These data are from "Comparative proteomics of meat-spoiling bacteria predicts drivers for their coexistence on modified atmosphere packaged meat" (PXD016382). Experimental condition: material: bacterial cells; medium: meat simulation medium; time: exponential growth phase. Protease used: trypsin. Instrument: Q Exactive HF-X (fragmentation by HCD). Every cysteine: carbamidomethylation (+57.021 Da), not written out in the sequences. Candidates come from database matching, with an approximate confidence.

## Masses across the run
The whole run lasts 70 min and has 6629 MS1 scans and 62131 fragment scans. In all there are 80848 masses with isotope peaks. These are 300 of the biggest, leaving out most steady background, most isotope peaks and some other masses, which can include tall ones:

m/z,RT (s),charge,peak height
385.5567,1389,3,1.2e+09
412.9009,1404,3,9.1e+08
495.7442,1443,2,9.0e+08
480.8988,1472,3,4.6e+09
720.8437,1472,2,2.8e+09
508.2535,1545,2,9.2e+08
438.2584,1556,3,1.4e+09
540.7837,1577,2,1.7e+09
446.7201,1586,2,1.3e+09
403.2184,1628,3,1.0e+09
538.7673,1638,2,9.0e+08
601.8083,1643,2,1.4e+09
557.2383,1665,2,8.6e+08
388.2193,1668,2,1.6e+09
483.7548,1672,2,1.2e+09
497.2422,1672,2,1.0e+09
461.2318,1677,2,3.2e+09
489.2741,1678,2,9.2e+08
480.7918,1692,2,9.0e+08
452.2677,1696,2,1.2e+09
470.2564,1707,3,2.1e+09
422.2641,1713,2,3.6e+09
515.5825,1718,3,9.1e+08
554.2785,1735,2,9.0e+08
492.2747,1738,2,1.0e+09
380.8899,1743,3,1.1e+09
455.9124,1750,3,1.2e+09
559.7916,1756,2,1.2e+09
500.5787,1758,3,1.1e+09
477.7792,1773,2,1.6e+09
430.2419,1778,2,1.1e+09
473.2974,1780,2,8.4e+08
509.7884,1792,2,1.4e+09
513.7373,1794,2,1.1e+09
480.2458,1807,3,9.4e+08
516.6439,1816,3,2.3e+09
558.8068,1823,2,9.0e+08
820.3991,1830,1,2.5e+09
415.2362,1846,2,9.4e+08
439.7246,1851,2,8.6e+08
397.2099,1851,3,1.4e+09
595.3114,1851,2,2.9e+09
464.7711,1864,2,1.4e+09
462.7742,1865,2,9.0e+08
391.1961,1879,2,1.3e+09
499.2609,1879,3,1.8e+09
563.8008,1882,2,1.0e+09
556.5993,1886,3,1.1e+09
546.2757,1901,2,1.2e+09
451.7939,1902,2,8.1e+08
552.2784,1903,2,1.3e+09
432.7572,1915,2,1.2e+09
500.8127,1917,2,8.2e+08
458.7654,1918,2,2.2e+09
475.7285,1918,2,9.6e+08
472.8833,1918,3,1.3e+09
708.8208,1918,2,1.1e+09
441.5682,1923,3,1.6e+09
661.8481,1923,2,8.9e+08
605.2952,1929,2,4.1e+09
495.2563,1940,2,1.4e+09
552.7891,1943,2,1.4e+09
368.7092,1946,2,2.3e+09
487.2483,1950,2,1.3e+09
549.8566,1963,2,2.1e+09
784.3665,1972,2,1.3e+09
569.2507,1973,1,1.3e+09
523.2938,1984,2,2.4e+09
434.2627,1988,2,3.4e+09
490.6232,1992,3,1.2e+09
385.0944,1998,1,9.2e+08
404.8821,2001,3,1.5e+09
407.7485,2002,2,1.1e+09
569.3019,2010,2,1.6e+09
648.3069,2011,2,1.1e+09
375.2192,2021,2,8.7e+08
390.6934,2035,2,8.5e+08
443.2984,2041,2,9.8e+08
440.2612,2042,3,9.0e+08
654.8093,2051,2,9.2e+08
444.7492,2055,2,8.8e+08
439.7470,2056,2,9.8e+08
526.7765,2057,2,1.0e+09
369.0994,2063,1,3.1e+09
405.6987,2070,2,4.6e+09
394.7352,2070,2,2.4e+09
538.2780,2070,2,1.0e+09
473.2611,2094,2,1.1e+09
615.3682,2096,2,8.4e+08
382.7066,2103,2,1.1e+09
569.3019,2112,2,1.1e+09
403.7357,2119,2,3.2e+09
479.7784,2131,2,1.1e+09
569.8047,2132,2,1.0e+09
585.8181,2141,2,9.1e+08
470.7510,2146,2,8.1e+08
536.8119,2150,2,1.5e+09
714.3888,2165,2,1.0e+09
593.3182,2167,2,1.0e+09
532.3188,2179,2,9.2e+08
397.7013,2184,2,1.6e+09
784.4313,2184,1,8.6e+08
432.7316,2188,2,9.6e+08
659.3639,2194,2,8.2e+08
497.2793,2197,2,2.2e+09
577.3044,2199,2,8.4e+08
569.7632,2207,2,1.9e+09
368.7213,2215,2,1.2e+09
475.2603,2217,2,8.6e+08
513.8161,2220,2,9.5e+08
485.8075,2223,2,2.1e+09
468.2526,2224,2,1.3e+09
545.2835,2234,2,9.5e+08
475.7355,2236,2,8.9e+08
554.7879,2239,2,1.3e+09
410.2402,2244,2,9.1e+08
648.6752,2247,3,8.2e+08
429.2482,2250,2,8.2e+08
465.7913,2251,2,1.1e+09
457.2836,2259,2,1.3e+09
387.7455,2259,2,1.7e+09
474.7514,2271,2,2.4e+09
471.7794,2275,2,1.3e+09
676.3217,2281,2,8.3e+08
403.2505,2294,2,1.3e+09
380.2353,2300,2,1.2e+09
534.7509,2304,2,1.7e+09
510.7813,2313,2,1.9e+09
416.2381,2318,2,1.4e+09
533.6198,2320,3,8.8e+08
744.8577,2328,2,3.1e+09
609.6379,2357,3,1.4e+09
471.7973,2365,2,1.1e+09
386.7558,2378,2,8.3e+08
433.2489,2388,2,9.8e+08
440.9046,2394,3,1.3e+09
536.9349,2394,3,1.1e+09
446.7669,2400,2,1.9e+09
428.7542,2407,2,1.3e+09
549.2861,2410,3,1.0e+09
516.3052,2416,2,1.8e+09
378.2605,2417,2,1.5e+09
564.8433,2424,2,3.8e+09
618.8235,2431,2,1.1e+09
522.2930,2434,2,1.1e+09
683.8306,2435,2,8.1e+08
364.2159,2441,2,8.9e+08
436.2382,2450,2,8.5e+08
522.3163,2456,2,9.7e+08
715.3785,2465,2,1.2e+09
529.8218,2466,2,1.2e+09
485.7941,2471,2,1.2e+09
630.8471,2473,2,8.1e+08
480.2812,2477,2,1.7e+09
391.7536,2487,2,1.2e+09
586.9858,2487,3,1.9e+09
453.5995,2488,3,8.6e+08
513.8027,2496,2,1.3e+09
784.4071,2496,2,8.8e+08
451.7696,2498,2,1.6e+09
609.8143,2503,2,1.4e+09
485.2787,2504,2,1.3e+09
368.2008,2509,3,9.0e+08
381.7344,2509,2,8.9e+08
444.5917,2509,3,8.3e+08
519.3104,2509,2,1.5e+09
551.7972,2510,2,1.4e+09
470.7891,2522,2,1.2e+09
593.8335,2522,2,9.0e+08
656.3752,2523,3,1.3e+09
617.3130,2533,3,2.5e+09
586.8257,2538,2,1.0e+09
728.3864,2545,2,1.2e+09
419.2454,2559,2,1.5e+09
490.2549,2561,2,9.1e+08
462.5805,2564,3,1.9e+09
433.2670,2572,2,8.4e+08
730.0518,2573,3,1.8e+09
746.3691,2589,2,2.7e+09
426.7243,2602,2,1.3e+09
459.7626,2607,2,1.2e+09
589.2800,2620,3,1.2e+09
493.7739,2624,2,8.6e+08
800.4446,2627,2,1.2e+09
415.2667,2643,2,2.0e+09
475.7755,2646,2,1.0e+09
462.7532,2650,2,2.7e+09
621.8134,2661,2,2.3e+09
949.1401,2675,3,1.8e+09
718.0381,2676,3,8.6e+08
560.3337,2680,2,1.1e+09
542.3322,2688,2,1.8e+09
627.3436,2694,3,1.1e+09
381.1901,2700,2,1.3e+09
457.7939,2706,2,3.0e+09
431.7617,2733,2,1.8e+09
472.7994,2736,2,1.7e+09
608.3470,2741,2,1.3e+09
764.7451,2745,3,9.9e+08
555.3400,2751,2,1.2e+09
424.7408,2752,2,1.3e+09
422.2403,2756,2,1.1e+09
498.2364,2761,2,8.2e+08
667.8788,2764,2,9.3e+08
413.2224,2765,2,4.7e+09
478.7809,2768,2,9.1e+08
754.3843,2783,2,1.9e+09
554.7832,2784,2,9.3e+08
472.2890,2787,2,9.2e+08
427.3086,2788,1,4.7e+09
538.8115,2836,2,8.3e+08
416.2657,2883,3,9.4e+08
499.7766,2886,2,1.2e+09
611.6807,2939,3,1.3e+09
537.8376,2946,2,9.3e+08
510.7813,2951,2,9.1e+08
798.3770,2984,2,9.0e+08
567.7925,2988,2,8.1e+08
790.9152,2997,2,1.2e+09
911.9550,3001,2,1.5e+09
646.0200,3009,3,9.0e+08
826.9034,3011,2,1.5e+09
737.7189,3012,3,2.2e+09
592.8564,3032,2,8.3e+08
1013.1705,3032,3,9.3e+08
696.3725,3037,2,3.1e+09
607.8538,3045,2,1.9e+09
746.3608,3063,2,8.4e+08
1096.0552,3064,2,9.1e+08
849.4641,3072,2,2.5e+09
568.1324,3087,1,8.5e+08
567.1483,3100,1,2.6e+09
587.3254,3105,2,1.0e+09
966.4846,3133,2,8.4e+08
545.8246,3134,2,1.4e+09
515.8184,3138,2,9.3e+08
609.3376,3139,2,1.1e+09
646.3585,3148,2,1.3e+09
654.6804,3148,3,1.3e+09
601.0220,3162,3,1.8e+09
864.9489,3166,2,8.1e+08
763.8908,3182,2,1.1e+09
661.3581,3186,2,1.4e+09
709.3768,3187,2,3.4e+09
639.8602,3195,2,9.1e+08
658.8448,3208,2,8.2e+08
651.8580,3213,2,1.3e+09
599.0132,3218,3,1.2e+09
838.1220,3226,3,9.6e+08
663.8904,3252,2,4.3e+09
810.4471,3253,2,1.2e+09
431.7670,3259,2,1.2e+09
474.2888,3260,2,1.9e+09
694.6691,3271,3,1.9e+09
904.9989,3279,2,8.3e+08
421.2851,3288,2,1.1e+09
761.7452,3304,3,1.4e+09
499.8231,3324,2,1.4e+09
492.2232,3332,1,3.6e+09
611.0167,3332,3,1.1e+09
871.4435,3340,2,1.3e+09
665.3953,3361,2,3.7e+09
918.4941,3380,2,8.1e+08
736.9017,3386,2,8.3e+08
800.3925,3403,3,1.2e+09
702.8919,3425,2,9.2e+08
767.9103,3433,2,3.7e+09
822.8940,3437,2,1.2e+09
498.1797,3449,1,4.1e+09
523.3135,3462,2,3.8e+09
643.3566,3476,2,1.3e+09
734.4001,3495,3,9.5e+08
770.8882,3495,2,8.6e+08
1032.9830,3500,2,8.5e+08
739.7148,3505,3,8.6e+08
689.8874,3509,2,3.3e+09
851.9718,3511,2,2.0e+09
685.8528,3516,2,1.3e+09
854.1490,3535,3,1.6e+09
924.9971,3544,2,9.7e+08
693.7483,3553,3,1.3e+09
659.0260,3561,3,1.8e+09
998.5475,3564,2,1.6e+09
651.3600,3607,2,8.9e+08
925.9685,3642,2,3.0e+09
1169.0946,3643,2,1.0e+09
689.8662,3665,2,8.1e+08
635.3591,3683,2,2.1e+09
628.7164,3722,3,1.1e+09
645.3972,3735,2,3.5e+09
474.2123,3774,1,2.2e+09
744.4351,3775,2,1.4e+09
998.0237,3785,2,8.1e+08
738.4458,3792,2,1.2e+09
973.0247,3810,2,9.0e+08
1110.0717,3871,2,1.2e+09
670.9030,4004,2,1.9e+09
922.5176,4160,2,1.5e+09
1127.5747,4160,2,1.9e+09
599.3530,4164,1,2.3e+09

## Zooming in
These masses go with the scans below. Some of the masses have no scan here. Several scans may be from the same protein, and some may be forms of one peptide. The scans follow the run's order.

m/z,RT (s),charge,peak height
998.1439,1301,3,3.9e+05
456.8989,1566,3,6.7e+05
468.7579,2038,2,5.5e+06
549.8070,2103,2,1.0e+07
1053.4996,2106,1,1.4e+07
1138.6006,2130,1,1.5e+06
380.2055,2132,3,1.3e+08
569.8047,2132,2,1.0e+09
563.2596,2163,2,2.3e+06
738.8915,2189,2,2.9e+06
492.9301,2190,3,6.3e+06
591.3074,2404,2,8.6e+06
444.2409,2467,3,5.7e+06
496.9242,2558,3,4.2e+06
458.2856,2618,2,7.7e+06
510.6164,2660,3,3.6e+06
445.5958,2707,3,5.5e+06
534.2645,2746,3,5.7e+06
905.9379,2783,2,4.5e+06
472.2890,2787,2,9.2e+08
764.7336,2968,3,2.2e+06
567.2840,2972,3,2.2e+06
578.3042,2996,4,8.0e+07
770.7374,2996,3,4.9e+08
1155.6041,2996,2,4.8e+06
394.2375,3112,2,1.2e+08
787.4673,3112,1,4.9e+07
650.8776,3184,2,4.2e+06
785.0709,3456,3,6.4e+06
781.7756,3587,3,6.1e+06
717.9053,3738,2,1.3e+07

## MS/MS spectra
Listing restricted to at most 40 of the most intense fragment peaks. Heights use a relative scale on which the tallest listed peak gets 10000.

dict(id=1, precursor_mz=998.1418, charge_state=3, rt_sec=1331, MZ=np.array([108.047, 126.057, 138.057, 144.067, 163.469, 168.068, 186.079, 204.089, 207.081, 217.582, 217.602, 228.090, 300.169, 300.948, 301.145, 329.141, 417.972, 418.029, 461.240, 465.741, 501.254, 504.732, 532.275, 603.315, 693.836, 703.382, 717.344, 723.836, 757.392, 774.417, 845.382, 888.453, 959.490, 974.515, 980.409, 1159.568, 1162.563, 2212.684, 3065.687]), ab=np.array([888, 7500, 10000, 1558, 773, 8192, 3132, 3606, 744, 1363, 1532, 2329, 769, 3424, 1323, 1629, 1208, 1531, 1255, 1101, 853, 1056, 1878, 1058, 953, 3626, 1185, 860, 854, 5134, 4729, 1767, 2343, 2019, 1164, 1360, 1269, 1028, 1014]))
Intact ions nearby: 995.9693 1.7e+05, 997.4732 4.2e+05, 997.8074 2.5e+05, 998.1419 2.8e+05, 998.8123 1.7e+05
Proposed sequence: not identified

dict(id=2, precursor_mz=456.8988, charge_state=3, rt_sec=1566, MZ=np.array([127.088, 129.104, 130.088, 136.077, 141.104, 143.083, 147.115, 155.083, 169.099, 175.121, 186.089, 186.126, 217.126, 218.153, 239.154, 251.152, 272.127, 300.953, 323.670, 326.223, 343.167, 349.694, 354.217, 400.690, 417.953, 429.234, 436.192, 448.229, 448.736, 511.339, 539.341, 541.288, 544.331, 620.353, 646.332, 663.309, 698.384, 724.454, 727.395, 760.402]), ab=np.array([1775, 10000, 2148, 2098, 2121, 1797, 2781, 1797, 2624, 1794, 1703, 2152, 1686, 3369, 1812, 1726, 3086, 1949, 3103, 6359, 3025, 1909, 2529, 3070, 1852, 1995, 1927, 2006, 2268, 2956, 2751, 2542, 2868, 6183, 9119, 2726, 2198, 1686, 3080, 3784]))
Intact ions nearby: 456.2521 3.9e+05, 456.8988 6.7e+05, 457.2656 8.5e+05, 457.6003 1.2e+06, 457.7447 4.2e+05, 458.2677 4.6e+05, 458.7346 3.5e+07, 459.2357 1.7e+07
Proposed sequence: no peptide assigned

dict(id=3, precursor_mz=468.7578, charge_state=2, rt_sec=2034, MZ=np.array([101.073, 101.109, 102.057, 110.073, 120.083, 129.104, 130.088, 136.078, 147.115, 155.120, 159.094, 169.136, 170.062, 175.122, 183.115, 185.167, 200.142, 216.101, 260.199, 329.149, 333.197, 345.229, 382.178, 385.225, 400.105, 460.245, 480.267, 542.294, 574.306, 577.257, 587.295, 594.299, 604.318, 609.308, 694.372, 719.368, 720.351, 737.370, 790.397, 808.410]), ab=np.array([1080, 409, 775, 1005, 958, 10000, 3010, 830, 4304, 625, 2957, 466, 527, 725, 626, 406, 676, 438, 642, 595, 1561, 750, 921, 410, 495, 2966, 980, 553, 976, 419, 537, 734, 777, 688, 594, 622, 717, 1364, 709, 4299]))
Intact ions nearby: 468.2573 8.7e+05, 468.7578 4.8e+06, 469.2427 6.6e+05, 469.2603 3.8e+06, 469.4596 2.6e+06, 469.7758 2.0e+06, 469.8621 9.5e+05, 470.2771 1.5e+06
Proposed sequence: KAQEFWK, probability 99%
Fragment assignments:
| m/z | ion |
|---|---|
| 147.12 | y1 |
| 333.20 | y2 |
| 480.27 | y3 |
| 609.31 | y4 |
| 737.37 | y5 |
| 808.41 | y6 |
| 200.14 | b2 |
| 604.32 | b5 |
| 790.40 | b6 |
| 129.10 | y1-18 |
| 130.09 | y1-17 |
| 720.35 | y5-17 |
| 183.12 | b2-17 |
| 587.30 | b5-17 |
| 101.11 | a1 |
| 460.25 | prec-17^2 |
| 329.15 | internal AQE |
| 101.07 | imm Q |
| 102.06 | imm E |
| 120.08 | imm F |
| 159.09 | imm W |

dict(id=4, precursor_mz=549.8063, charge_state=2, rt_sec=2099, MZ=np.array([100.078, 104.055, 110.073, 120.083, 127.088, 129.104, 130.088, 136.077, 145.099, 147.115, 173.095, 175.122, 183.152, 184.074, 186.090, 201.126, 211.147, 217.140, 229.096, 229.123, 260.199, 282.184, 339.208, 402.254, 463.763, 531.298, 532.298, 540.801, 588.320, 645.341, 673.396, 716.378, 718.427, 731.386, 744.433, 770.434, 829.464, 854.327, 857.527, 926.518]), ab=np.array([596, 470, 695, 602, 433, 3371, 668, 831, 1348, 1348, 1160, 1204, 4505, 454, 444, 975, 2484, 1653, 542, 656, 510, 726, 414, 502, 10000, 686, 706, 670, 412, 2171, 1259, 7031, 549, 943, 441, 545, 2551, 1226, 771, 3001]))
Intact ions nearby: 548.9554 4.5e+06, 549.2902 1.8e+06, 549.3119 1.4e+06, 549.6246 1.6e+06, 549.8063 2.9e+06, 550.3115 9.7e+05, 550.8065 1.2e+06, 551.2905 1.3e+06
Proposed sequence: ATPLANENIR, probability 99%
Fragment assignments:
| m/z | ion |
|---|---|
| 175.12 | y1 |
| 402.25 | y3 |
| 531.30 | y4 |
| 645.34 | y5 |
| 716.38 | y6 |
| 829.46 | y7 |
| 926.52 | y8 |
| 463.76 | y8^2 |
| 173.10 | b2 |
| 145.10 | a2 |
| 540.80 | prec-18^2 |
| 183.15 | internal PL-28 |
| 186.09 | internal AN |
| 211.15 | internal PL |
| 282.18 | internal PLA |

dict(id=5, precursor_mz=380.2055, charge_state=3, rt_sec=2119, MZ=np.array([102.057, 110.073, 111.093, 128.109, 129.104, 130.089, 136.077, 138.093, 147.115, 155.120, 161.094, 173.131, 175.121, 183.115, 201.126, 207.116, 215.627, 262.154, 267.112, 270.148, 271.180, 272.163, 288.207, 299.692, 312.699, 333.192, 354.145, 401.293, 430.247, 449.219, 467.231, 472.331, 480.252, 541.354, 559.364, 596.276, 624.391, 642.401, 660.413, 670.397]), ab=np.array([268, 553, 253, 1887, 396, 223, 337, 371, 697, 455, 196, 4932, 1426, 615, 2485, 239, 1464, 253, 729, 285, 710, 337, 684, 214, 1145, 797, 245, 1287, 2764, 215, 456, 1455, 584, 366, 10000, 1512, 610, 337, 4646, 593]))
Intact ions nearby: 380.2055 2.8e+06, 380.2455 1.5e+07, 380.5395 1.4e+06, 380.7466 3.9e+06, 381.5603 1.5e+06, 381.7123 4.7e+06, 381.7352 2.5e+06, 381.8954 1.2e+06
Proposed sequence: HESLELPASR, probability 99%
Fragment assignments:
| m/z | ion |
|---|---|
| 175.12 | y1 |
| 262.15 | y2 |
| 333.19 | y3 |
| 430.25 | y4 |
| 215.63 | y4^2 |
| 267.11 | b2 |
| 354.15 | b3 |
| 467.23 | b4 |
| 596.28 | b5 |
| 207.12 | y4-17^2 |
| 449.22 | b4-18 |
| 102.06 | imm E |
| 110.07 | imm H |

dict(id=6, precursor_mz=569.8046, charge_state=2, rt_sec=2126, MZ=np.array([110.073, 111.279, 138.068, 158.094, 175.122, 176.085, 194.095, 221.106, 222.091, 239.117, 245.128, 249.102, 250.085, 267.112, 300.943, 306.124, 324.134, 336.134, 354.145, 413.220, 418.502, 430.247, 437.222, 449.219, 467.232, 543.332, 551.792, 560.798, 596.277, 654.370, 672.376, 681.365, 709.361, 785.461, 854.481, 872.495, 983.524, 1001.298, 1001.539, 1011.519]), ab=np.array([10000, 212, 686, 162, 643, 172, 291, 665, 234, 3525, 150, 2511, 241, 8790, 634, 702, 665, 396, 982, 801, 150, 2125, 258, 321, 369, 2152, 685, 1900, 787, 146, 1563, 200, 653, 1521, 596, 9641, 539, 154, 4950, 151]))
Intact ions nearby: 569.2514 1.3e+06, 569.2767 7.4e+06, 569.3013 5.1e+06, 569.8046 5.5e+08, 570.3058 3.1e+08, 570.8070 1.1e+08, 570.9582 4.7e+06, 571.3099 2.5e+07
Same neutral mass as scan 5, at another charge and at about the same time. Recurring here: that scan's b2, b3, b4, b5, y1 and y4.
Proposed sequence: HESLELPASR, probability 99%
Fragment assignments:
| m/z | ion |
|---|---|
| 175.12 | y1 |
| 430.25 | y4 |
| 543.33 | y5 |
| 672.38 | y6 |
| 785.46 | y7 |
| 872.50 | y8 |
| 1001.54 | y9 |
| 267.11 | b2 |
| 354.15 | b3 |
| 467.23 | b4 |
| 596.28 | b5 |
| 709.36 | b6 |
| 158.09 | y1-17 |
| 245.13 | y2-17 |
| 413.22 | y4-17 |
| 654.37 | y6-18 |
| 854.48 | y8-18 |
| 983.52 | y9-18 |
| 249.10 | b2-18 |
| 336.13 | b3-18 |
| 449.22 | b4-18 |
| 239.12 | a2 |
| 681.37 | a6 |
| 560.80 | prec-18^2 |
| 110.07 | imm H |

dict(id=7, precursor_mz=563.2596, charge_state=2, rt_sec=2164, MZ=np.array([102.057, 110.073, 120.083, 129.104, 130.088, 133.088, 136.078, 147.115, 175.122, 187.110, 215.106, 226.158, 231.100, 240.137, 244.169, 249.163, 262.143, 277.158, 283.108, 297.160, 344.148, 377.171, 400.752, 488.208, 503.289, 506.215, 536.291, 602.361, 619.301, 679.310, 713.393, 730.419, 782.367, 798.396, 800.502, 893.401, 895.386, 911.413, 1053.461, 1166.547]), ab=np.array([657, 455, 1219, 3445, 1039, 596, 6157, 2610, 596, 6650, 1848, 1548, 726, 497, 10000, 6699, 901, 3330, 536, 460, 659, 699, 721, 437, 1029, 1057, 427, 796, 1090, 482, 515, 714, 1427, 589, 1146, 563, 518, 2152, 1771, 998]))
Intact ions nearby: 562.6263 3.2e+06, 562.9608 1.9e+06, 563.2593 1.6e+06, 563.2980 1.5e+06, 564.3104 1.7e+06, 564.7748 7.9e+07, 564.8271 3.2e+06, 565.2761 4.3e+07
Proposed sequence: DVEYIEDDK, probability 99%
Fragment assignments:
| m/z | ion |
|---|---|
| 147.12 | y1 |
| 262.14 | y2 |
| 377.17 | y3 |
| 506.22 | y4 |
| 619.30 | y5 |
| 782.37 | y6 |
| 911.41 | y7 |
| 215.11 | b2 |
| 344.15 | b3 |
| 129.10 | y1-18 |
| 130.09 | y1-17 |
| 488.21 | y4-18 |
| 893.40 | y7-18 |
| 187.11 | a2 |
| 249.16 | internal YI-28 |
| 277.16 | internal YI |
| 102.06 | imm E |
| 136.08 | imm Y |

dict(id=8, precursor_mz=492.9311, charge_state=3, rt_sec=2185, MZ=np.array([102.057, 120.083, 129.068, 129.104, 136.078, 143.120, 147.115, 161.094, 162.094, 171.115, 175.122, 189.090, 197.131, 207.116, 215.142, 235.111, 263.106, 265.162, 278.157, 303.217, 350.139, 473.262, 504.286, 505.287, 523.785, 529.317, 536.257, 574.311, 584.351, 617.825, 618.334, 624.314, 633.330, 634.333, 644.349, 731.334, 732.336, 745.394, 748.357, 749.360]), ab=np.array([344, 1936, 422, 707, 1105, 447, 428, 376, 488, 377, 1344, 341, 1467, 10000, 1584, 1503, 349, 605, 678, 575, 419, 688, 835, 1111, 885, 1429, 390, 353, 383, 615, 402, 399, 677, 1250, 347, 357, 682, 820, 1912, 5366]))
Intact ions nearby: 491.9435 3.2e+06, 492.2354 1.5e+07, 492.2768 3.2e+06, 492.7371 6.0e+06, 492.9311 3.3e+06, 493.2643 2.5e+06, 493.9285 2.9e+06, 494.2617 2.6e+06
Proposed sequence: EISTTSLTDPEKR, probability 99%
Fragment assignments:
| m/z | ion |
|---|---|
| 175.12 | y1 |
| 303.22 | y2 |
| 529.32 | y4 |
| 265.16 | y4^2 |
| 644.35 | y5 |
| 745.39 | y6 |
| 473.26 | y8^2 |
| 523.79 | y9^2 |
| 574.31 | y10^2 |
| 617.83 | y11^2 |
| 102.06 | a1 |
| 215.14 | a2 |

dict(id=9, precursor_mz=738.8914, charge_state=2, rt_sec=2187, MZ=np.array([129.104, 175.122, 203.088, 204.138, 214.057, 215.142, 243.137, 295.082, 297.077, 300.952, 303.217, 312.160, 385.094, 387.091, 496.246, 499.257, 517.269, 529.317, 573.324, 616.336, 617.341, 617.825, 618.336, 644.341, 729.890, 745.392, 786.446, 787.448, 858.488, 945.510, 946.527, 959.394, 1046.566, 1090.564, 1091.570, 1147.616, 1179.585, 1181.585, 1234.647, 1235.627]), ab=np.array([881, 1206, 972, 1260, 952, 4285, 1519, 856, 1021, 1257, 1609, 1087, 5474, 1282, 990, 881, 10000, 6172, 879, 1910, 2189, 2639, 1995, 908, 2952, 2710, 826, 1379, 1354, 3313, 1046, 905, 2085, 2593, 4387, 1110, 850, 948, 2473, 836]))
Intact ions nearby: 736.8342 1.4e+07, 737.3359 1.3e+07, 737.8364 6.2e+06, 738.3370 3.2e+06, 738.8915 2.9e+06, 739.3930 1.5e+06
The same neutral mass as scan 8, in a different charge state and at about the same time. Recurring here: scan 8's y1, y2, y4, y5, y6 and y11^2.
Proposed sequence: EISTTSLTDPEKR, probability 99%
Fragment assignments:
| m/z | ion |
|---|---|
| 175.12 | y1 |
| 303.22 | y2 |
| 529.32 | y4 |
| 644.34 | y5 |
| 745.39 | y6 |
| 858.49 | y7 |
| 945.51 | y8 |
| 1046.57 | y9 |
| 1147.62 | y10 |
| 1234.65 | y11 |
| 617.83 | y11^2 |
| 243.14 | b2 |
| 312.16 | b3-18 |
| 215.14 | a2 |
| 729.89 | prec-18^2 |

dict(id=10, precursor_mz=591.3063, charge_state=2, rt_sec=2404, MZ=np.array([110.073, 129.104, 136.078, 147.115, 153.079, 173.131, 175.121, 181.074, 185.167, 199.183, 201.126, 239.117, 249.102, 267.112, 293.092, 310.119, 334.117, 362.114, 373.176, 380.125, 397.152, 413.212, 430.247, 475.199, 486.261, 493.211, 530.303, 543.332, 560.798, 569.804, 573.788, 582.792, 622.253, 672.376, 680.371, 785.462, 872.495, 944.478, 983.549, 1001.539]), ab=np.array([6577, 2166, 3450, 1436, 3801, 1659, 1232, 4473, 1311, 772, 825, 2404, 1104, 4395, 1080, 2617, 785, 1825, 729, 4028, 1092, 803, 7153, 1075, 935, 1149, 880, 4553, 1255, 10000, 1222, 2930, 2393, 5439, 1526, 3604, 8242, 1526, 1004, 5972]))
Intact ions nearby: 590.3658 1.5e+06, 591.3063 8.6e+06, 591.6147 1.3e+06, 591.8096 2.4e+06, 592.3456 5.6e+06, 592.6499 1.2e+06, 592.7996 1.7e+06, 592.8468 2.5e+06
Relative to scan 5, this peptide measures about 43.00 Da heavier. Recurring here: that scan's y1 and y4. Shifted by that mass: scan 5's b2 to 310.12, b3 to 397.15.
Proposed sequence: (+43.01)-HESLELPASR, probability 90%
Fragment assignments:
| m/z | ion |
|---|---|
| 175.12 | y1 |
| 430.25 | y4 |
| 543.33 | y5 |
| 672.38 | y6 |
| 785.46 | y7 |
| 872.50 | y8 |
| 1001.54 | y9 |
| 181.07 | b1 |
| 310.12 | b2 |
| 397.15 | b3 |
| 153.08 | a1 |
| 582.79 | prec-17^2 |
| 173.13 | internal SL-28 |
| 201.13 | internal SL |
| 110.07 | imm H |

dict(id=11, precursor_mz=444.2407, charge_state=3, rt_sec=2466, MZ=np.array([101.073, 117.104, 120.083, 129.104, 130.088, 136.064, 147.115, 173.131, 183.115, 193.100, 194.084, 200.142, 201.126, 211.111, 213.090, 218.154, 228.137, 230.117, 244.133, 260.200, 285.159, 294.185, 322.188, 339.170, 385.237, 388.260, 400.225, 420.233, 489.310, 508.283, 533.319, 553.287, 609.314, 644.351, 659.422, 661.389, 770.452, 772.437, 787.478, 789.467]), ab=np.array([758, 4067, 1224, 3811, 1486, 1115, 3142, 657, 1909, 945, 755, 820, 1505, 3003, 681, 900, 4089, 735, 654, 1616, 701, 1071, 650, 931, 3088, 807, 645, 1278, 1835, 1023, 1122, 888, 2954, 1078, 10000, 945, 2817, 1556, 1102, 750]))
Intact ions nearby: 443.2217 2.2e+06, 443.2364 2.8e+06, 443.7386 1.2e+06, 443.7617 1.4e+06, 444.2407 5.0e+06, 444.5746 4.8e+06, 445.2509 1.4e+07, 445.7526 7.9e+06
Proposed sequence: ISDDKLTYTFK, probability 99%
Fragment assignments:
| m/z | ion |
|---|---|
| 147.12 | y1 |
| 294.19 | y2 |
| 772.44 | y6 |
| 508.28 | y8^2 |
| 609.31 | y10^2 |
| 201.13 | b2 |
| 129.10 | y1-18 |
| 130.09 | y1-17 |
| 183.12 | b2-18 |
| 173.13 | a2 |
| 120.08 | imm F |

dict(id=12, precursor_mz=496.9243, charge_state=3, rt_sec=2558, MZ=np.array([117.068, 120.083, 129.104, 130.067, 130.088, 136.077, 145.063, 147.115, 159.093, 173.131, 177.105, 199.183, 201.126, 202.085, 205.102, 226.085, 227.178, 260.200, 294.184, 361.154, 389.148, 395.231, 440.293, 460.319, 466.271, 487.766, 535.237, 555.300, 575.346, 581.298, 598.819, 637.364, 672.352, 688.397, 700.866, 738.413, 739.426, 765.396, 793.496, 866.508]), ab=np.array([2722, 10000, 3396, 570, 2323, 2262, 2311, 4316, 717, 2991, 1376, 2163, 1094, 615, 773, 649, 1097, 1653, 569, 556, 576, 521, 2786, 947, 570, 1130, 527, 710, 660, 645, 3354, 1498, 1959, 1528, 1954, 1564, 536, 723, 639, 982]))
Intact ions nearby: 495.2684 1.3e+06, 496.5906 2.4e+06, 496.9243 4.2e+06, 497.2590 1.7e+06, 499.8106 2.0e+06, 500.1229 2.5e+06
Proposed sequence: SGFSNEKYDSLLK isolated at M+1, probability 99%
Fragment assignments:
| m/z | ion |
|---|---|
| 147.12 | y1 |
| 260.20 | y2 |
| 460.32 | y4 |
| 575.35 | y5 |
| 738.41 | y6 |
| 866.51 | y7 |
| 555.30 | y9^2 |
| 598.82 | y10^2 |
| 672.35 | y11^2 |
| 700.87 | y12^2 |
| 145.06 | b2 |
| 129.10 | y1-18 |
| 130.09 | y1-17 |
| 361.15 | b4-18 |
| 117.07 | a2 |
| 173.13 | internal SL-28 |
| 177.11 | internal GF-28 |
| 199.18 | internal LL-28 |
| 201.13 | internal SL |
| 202.09 | internal SN |
| 205.10 | internal GF |
| 227.18 | internal LL |
| 120.08 | imm F |
| 136.08 | imm Y |

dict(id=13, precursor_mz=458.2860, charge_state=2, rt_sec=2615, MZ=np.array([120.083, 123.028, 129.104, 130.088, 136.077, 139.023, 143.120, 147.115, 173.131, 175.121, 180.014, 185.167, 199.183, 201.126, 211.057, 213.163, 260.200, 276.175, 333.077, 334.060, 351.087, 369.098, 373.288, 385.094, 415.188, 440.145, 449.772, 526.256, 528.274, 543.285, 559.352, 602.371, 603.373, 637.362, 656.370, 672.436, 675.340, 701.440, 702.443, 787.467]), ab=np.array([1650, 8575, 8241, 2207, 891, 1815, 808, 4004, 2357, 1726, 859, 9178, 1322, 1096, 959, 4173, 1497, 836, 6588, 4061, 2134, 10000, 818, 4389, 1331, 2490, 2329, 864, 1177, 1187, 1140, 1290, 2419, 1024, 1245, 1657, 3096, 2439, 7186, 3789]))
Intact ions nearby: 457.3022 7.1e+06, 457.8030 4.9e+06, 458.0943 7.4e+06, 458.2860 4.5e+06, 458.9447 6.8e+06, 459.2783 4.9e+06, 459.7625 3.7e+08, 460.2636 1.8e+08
Proposed sequence: KDIADILK, probability 99%
Fragment assignments:
| m/z | ion |
|---|---|
| 147.12 | y1 |
| 260.20 | y2 |
| 373.29 | y3 |
| 559.35 | y5 |
| 672.44 | y6 |
| 787.47 | y7 |
| 543.29 | b5 |
| 656.37 | b6 |
| 129.10 | y1-18 |
| 130.09 | y1-17 |
| 526.26 | b5-17 |
| 449.77 | prec-17^2 |

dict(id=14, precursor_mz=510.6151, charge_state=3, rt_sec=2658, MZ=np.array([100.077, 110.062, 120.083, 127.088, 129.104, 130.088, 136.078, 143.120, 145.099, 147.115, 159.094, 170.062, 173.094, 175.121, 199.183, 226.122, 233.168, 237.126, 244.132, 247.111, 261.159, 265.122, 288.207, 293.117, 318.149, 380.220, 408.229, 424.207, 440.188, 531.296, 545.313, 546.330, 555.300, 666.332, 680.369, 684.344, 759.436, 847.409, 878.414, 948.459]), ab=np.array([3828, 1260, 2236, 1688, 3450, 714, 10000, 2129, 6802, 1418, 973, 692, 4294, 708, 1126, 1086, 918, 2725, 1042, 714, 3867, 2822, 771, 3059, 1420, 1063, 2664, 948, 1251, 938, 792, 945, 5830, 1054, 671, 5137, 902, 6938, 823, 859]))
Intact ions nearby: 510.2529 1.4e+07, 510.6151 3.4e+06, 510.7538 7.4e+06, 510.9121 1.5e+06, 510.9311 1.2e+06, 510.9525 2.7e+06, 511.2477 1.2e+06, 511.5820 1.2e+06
Proposed sequence: AVDDKTLEIQLER, probability 90%
Fragment assignments:
| m/z | ion |
|---|---|
| 175.12 | y1 |
| 545.31 | y4 |
| 680.37 | y11^2 |
| 143.12 | a2 |

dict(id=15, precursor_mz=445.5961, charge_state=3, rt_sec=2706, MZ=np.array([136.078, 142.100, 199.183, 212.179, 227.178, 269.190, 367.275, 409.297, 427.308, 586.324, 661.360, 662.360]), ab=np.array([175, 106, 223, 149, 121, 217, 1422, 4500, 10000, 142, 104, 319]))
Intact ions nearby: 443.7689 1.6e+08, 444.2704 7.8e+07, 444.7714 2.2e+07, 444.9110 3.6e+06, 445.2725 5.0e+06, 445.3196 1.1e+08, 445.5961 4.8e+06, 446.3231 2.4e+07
Proposed sequence: not identified

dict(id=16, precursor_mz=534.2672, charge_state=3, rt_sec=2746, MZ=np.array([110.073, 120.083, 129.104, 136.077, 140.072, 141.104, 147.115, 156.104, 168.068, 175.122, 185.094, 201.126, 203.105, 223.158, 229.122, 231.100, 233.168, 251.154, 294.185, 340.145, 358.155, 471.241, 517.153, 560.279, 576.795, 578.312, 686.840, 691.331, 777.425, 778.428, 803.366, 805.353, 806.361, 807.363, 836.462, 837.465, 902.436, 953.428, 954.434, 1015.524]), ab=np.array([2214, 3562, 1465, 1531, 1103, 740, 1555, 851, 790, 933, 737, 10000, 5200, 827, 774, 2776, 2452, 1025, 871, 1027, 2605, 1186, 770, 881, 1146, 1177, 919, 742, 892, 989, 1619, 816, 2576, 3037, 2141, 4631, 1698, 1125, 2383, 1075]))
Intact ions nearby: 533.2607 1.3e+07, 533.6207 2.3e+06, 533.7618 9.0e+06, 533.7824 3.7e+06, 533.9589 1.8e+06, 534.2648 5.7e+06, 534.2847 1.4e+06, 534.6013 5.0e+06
Proposed sequence: DIGYHLVGADYSYK, probability 99%
Fragment assignments:
| m/z | ion |
|---|---|
| 147.12 | y1 |
| 560.28 | y4 |
| 803.37 | y7 |
| 902.44 | y8 |
| 1015.52 | y9 |
| 576.80 | y10^2 |
| 686.84 | y12^2 |
| 229.12 | b2 |
| 129.10 | y1-18 |
| 201.13 | a2 |
| 358.16 | internal GYH |
| 471.24 | internal IGYH |
| 110.07 | imm H |
| 136.08 | imm Y |

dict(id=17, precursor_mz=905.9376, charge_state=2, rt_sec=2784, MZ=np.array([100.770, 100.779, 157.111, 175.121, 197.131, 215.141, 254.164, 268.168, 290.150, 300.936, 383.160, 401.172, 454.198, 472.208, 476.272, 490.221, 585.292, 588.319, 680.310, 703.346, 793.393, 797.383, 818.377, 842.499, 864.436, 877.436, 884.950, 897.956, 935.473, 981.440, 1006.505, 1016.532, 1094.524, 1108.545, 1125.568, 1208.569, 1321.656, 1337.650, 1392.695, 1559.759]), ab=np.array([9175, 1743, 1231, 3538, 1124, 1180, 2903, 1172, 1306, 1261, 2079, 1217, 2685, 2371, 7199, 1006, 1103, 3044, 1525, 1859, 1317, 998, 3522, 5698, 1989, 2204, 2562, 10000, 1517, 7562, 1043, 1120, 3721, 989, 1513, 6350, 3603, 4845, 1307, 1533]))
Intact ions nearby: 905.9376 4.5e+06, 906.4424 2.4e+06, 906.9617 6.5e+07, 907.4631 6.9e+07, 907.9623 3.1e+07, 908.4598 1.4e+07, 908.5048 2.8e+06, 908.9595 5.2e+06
Proposed sequence: ETSTALNLYDDGQIDR, probability 99%
Fragment assignments:
| m/z | ion |
|---|---|
| 175.12 | y1 |
| 290.15 | y2 |
| 588.32 | y5 |
| 703.35 | y6 |
| 818.38 | y7 |
| 981.44 | y8 |
| 1094.52 | y9 |
| 1208.57 | y10 |
| 1321.66 | y11 |
| 1392.70 | y12 |
| 490.22 | b5 |
| 157.11 | y1-18 |
| 401.17 | b4-18 |
| 472.21 | b5-18 |
| 585.29 | b6-18 |

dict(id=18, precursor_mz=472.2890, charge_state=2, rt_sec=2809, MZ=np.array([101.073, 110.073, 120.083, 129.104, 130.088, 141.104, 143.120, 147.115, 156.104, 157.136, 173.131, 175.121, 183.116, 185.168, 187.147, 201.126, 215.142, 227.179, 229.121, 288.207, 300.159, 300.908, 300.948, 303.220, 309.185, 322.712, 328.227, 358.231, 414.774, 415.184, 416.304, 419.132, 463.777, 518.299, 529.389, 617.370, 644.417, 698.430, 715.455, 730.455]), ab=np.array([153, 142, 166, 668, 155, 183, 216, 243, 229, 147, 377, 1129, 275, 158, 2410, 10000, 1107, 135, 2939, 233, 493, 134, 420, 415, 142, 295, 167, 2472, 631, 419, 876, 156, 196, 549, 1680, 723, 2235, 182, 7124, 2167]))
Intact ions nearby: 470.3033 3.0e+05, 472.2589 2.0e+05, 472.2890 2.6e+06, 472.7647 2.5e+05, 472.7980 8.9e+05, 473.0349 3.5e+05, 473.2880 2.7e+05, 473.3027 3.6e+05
Proposed sequence: DIADILKR, probability 99%
Fragment assignments:
| m/z | ion |
|---|---|
| 175.12 | y1 |
| 303.22 | y2 |
| 416.30 | y3 |
| 529.39 | y4 |
| 644.42 | y5 |
| 322.71 | y5^2 |
| 715.46 | y6 |
| 358.23 | y6^2 |
| 414.77 | y7^2 |
| 229.12 | b2 |
| 300.16 | b3 |
| 415.18 | b4 |
| 698.43 | y6-17 |
| 201.13 | a2 |
| 463.78 | prec-17^2 |
| 227.18 | internal IL |
Likely co-fragmented peptide: TILVTEIR (2+, m/z 472.80): b2 215.14, y2 288.21, b3 328.23, y4 518.30, y5 617.37, y6 730.46

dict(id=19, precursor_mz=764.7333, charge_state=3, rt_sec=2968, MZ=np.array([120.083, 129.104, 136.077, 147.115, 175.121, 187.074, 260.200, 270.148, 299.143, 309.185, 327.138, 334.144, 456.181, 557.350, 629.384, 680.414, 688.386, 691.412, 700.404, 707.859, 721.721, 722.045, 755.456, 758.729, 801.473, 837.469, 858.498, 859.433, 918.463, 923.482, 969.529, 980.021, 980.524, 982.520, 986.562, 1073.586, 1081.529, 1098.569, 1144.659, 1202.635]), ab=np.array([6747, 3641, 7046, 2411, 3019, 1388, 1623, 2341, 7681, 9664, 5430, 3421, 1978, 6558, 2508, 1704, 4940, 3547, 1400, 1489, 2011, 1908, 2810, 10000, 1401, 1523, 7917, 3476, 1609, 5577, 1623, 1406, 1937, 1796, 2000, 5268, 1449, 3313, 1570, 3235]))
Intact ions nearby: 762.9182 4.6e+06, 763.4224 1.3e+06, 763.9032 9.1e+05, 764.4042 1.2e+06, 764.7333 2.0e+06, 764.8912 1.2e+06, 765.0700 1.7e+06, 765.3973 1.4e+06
Proposed sequence: EGFIKDVEYIEDD(-18.01)KQNVIR, probability 65%; else EGFIKDVEYIED(-18.01)DKQNVIR, probability 25%
Fragment assignments (best match):
| m/z | ion |
|---|---|
| 175.12 | y1 |
| 629.38 | y5 |
| 969.53 | y8 |
| 1098.57 | y9 |
| 859.43 | y14^2 |
| 923.48 | y15^2 |
| 980.02 | y16^2 |
| 721.72 | y18^3 |
| 187.07 | b2 |
| 334.14 | b3 |
| 918.46 | b8 |
| 1081.53 | b9 |
| 837.47 | y7-17 |
| 758.73 | prec-18^3 |
| 120.08 | imm F |
| 136.08 | imm Y |
| 980.52 | y16^2 isotope |

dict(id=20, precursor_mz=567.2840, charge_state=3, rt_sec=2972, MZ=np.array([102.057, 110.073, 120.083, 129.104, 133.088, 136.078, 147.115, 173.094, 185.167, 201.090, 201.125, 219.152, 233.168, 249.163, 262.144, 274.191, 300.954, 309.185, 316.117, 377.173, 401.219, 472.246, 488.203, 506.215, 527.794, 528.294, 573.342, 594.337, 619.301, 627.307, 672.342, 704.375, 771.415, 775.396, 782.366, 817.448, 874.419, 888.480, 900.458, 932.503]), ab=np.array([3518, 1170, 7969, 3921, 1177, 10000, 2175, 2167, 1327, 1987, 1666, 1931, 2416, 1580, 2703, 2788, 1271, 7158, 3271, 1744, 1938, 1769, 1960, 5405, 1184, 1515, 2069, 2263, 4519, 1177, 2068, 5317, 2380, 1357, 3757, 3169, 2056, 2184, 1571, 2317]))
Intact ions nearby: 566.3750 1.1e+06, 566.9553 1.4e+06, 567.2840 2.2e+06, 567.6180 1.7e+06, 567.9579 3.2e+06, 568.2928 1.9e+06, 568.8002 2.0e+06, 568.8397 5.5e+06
Compared with scan 7, this peptide measures about 574.33 Da heavier. Shared peaks include that scan's y1, y2, y3, y4, y5 and y6.
Proposed sequence: EGFIKDVEYIEDDK, probability 99%
Fragment assignments:
| m/z | ion |
|---|---|
| 147.12 | y1 |
| 262.14 | y2 |
| 377.17 | y3 |
| 506.22 | y4 |
| 619.30 | y5 |
| 782.37 | y6 |
| 627.31 | y10^2 |
| 129.10 | y1-18 |
| 488.20 | y4-18 |
| 672.34 | b6-18 |
| 771.42 | b7-18 |
| 900.46 | b8-18 |
| 102.06 | a1 |
| 472.25 | internal KDVE |
| 120.08 | imm F |
| 136.08 | imm Y |

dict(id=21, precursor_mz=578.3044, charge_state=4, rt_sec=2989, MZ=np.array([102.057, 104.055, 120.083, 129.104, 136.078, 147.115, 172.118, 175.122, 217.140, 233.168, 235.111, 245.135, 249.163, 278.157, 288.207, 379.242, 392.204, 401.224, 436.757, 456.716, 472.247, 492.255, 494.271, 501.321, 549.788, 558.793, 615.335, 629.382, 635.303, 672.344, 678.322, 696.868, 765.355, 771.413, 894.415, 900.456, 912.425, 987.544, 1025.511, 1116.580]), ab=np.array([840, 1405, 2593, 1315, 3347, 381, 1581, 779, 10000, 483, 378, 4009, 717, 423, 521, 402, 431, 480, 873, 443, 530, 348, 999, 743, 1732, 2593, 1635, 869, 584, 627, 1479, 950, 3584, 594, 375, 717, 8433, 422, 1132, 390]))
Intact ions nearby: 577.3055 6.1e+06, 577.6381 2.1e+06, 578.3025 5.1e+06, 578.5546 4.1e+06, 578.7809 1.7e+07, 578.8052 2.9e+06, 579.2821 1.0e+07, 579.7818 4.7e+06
Proposed sequence: EGFIKDVEYIEDDKQNVIR, probability 99%
Fragment assignments:
| m/z | ion |
|---|---|
| 175.12 | y1 |
| 288.21 | y2 |
| 501.32 | y4 |
| 629.38 | y5 |
| 379.24 | y6^2 |
| 436.76 | y7^2 |
| 494.27 | y8^2 |
| 1116.58 | y9 |
| 558.79 | y9^2 |
| 615.34 | y10^2 |
| 696.87 | y11^2 |
| 549.79 | y9-18^2 |
| 672.34 | b6-18 |
| 771.41 | b7-18 |
| 900.46 | b8-18 |
| 102.06 | a1 |
| 472.25 | internal KDVE |
| 120.08 | imm F |
| 136.08 | imm Y |
Likely co-fragmented peptide: MLFSGEDVMK (2+, m/z 578.78): y1 147.12, b2 245.14, y2 278.16, b3 392.20, y4 492.26, y6 678.32, y7 765.36, y8 912.43, y9 1025.51

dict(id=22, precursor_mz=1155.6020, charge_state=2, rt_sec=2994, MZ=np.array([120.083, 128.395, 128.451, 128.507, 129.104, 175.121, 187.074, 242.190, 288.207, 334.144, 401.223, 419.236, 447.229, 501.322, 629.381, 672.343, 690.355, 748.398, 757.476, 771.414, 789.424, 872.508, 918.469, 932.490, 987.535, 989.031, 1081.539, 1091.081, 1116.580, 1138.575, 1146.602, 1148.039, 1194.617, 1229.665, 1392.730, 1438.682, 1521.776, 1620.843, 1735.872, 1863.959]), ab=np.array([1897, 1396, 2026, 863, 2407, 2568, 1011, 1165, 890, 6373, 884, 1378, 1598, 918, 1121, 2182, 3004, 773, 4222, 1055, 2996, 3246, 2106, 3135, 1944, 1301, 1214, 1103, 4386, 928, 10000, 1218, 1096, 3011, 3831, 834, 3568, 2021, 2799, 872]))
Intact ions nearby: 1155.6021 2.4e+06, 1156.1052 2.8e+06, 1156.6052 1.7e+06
The same neutral mass as scan 21, at another charge and at about the same time. The peaks in common include scan 21's y1, y2, y4, y5 and y9.
Proposed sequence: EGFIKDVEYIEDDKQNVIR, probability 99%
Fragment assignments:
| m/z | ion |
|---|---|
| 175.12 | y1 |
| 288.21 | y2 |
| 501.32 | y4 |
| 629.38 | y5 |
| 757.48 | y6 |
| 872.51 | y7 |
| 987.54 | y8 |
| 1116.58 | y9 |
| 1229.67 | y10 |
| 1392.73 | y11 |
| 1521.78 | y12 |
| 1620.84 | y13 |
| 1735.87 | y14 |
| 1863.96 | y15 |
| 932.49 | y15^2 |
| 989.03 | y16^2 |
| 1091.08 | y18^2 |
| 187.07 | b2 |
| 334.14 | b3 |
| 447.23 | b4 |
| 690.36 | b6 |
| 789.42 | b7 |
| 918.47 | b8 |
| 1081.54 | b9 |
| 1194.62 | b10 |
| 1438.68 | b12 |
| 672.34 | b6-18 |
| 771.41 | b7-18 |
| 419.24 | a4 |
| 1146.60 | prec-18^2 |
| 242.19 | internal IK |
| 120.08 | imm F |

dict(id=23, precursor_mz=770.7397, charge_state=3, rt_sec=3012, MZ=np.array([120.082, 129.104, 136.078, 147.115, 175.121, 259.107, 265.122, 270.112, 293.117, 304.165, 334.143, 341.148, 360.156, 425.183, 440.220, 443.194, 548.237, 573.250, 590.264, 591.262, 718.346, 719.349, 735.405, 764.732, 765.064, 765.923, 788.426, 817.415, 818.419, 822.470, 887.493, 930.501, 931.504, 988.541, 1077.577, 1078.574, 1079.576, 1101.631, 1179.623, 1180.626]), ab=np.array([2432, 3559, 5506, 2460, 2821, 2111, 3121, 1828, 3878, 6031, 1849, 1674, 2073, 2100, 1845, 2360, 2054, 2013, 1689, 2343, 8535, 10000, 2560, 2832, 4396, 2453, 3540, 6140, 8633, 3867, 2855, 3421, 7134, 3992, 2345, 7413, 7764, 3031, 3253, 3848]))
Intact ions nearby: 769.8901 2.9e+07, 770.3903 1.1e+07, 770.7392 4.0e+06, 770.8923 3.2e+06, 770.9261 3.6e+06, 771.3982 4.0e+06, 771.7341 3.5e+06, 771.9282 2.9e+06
Proposed sequence: EGFIKDVEYIEDDKQNVIR, probability 60%
Fragment assignments:
| m/z | ion |
|---|---|
| 175.12 | y1 |
| 334.14 | b3 |
| 764.73 | prec-18^3 |
| 765.06 | prec-17^3 |
| 120.08 | imm F |
| 136.08 | imm Y |

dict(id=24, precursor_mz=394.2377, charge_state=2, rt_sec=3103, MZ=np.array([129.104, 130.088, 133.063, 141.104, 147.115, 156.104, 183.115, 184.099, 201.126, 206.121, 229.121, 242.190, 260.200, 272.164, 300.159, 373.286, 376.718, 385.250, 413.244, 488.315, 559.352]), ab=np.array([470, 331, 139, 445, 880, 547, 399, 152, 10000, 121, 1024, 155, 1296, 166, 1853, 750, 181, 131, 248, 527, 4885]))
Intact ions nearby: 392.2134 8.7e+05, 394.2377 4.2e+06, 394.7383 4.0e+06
Compared with scan 13, this peptide measures about 128.10 Da lighter. Shared peaks include scan 13's y1, y2, y3 and y5.
Proposed sequence: DIADILK, probability 98%
Fragment assignments:
| m/z | ion |
|---|---|
| 147.12 | y1 |
| 260.20 | y2 |
| 373.29 | y3 |
| 488.32 | y4 |
| 559.35 | y5 |
| 229.12 | b2 |
| 300.16 | b3 |
| 129.10 | y1-18 |
| 130.09 | y1-17 |
| 242.19 | y2-18 |
| 201.13 | a2 |
| 272.16 | a3 |
| 413.24 | internal IADI |

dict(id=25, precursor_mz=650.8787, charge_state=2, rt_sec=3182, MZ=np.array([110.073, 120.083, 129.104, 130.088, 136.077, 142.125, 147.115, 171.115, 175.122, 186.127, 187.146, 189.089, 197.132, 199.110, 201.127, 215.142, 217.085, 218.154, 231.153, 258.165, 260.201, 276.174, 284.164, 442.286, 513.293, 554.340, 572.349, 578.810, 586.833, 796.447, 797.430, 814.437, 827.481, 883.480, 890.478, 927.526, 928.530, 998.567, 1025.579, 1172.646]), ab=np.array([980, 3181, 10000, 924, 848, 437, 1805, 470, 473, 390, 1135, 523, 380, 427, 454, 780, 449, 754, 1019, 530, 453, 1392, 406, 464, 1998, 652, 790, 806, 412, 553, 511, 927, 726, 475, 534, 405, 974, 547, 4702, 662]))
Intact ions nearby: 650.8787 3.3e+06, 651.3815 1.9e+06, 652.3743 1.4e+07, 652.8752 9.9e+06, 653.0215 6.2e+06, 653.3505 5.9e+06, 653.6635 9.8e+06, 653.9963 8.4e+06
Proposed sequence: KFPTSSVFFLK, probability 99%
Fragment assignments:
| m/z | ion |
|---|---|
| 147.12 | y1 |
| 260.20 | y2 |
| 554.34 | y4 |
| 827.48 | y7 |
| 928.53 | y8 |
| 1025.58 | y9 |
| 513.29 | y9^2 |
| 1172.65 | y10 |
| 586.83 | y10^2 |
| 276.17 | b2 |
| 129.10 | y1-18 |
| 130.09 | y1-17 |
| 258.17 | b2-18 |
| 171.12 | internal PT-28 |
| 189.09 | internal TS |
| 199.11 | internal PT |
| 120.08 | imm F |

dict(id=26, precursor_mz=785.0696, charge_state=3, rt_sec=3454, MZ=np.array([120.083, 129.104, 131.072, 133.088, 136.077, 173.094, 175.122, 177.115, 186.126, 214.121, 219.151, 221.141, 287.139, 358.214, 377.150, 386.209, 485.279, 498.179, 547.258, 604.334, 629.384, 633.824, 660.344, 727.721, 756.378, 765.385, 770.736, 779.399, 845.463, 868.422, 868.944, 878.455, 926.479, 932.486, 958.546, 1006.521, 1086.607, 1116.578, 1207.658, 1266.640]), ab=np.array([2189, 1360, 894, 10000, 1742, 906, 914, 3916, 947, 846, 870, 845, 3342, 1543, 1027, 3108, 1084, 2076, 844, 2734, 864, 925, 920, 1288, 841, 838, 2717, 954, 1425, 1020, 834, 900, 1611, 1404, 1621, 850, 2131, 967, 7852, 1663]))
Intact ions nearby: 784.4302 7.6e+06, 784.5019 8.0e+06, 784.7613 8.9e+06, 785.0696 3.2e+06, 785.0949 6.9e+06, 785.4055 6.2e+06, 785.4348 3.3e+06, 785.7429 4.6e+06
Proposed sequence: (+43.01)-EGFIKDVEYIEDDKQNVIR, probability 35%
Fragment assignments:
| m/z | ion |
|---|---|
| 175.12 | y1 |
| 629.38 | y5 |
| 1116.58 | y9 |
| 932.49 | y15^2 |
| 727.72 | y18^3 |
| 377.15 | b3 |
| 779.40 | prec-17^3 |
| 120.08 | imm F |
| 136.08 | imm Y |

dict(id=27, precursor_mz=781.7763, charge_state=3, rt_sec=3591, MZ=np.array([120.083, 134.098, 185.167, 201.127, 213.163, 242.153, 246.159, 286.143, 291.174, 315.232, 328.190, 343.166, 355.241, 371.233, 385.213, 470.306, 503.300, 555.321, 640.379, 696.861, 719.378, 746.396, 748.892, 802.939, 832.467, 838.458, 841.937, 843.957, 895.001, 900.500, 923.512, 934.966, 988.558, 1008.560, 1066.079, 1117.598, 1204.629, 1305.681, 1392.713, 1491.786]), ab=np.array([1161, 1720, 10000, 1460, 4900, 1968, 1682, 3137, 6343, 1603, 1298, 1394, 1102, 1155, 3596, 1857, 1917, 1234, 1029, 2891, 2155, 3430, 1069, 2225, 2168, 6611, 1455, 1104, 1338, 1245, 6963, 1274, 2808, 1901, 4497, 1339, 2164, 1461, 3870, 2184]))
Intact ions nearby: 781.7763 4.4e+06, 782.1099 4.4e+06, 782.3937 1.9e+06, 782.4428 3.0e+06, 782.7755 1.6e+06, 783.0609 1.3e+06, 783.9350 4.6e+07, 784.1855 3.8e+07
Proposed sequence: VLN(+0.98)GLGIAIVSTSEGVITDKEAR, probability 99%
Fragment assignments:
| m/z | ion |
|---|---|
| 246.16 | y2 |
| 503.30 | y4 |
| 719.38 | y6 |
| 832.47 | y7 |
| 988.56 | y9 |
| 1117.60 | y10 |
| 1204.63 | y11 |
| 1305.68 | y12 |
| 1392.71 | y13 |
| 696.86 | y13^2 |
| 1491.79 | y14 |
| 746.40 | y14^2 |
| 802.94 | y15^2 |
| 838.46 | y16^2 |
| 895.00 | y17^2 |
| 923.51 | y18^2 |
| 1008.56 | y20^2 |
| 1066.08 | y21^2 |
| 213.16 | b2 |
| 328.19 | b3 |
| 385.21 | b4 |
| 555.32 | b6 |
| 185.17 | a2 |
| 242.15 | internal GIA |
| 286.14 | internal LN(+0.98)G |
| 343.17 | internal N(+0.98)GLG |
| 355.24 | internal LGIA |
| 371.23 | internal AIVS |

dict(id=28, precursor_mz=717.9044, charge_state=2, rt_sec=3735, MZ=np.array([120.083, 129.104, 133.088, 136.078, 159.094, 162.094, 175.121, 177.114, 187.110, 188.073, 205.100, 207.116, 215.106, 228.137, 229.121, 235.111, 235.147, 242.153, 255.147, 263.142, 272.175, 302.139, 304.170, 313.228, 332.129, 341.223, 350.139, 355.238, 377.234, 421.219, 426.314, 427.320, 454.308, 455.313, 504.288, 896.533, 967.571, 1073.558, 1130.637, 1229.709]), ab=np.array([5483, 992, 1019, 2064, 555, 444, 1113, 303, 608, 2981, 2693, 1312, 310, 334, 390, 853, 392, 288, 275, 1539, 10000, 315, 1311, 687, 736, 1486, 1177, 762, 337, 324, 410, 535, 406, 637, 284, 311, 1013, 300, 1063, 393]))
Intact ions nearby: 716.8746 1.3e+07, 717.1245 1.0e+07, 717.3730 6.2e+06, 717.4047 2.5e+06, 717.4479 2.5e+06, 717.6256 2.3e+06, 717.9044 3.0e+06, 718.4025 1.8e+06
Proposed sequence: AKNIGGEILAYVW isolated at M+1, probability 85%
Fragment assignments:
| m/z | ion |
|---|---|
| 205.10 | y1 |
| 304.17 | y2 |
| 896.53 | b9 |
| 967.57 | b10 |
| 1130.64 | b11 |
| 1229.71 | b12 |
| 228.14 | internal IGG |
| 136.08 | imm Y |
| 159.09 | imm W |

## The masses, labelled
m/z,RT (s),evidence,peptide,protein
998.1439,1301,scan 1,unassigned,-
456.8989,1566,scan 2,unassigned,-
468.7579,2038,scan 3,KAQEFWK,Peptide ABC transporter substrate-binding protein (A0AAW9K989)
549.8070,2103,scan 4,ATPLANENIR,Peptide ABC transporter substrate-binding protein (A0AAW9K989)
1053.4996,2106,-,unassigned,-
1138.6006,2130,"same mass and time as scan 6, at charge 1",HESLELPASR,rpsH
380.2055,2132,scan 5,HESLELPASR,rpsH
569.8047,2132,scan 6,HESLELPASR,rpsH
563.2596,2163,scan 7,DVEYIEDDK,rpsH
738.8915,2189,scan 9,EISTTSLTDPEKR,Peptide ABC transporter substrate-binding protein (A0AAW9K989)
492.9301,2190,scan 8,EISTTSLTDPEKR,Peptide ABC transporter substrate-binding protein (A0AAW9K989)
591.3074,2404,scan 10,(+43.01)-HESLELPASR,rpsH
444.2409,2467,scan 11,ISDDKLTYTFK,Peptide ABC transporter substrate-binding protein (A0AAW9K989)
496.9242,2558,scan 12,SGFSNEKYDSLLK isolated at M+1,Peptide ABC transporter substrate-binding protein (A0AAW9K989)
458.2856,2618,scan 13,KDIADILK,rpsH
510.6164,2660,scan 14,AVDDKTLEIQLER,Peptide ABC transporter substrate-binding protein (A0AAW9K989)
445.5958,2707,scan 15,unassigned,-
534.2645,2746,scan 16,DIGYHLVGADYSYK,Peptide ABC transporter substrate-binding protein (A0AAW9K989)
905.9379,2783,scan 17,ETSTALNLYDDGQIDR,Peptide ABC transporter substrate-binding protein (A0AAW9K989)
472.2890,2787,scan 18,DIADILKR,rpsH
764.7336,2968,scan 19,EGFIKDVEYIEDD(-18.01)KQNVIR (site uncertain),rpsH
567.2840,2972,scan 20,EGFIKDVEYIEDDK,rpsH
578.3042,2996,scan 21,EGFIKDVEYIEDDKQNVIR,rpsH
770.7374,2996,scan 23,EGFIKDVEYIEDDKQNVIR (uncertain),"rpsH, if the peptide is right"
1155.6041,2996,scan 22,EGFIKDVEYIEDDKQNVIR,rpsH
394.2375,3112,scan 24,DIADILK,rpsH
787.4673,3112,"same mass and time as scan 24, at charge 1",DIADILK,rpsH
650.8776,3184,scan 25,KFPTSSVFFLK,Peptide ABC transporter substrate-binding protein (A0AAW9K989)
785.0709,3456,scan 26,(+43.01)-EGFIKDVEYIEDDKQNVIR (only a guess),"rpsH, if the peptide is right"
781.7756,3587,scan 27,VLN(+0.98)GLGIAIVSTSEGVITDKEAR,rpsH
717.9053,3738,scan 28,AKNIGGEILAYVW isolated at M+1,rpsH

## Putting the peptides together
- Scans 3, 4, 8, 9, 11, 12, 14, 16, 17 and 25: 9 peptides of Peptide ABC transporter substrate-binding protein (RAK27_15785, A0AAW9K989). These scans cover residues 102-112, 174-186, 266-281, 300-310, 319-328, 384-390, 482-507 and 542-555 of its 562 residues.
- Scans 5, 6, 7, 10, 13, 18, 19, 20, 21, 22, 24, 27 and 28: 9 peptides of Small ribosomal subunit protein uS8 (rpsH, A0AAW9K143). These scans cover residues 22-31, 34-61 and 97-132 of its 132 residues. Scans 23 and 26 may belong here too.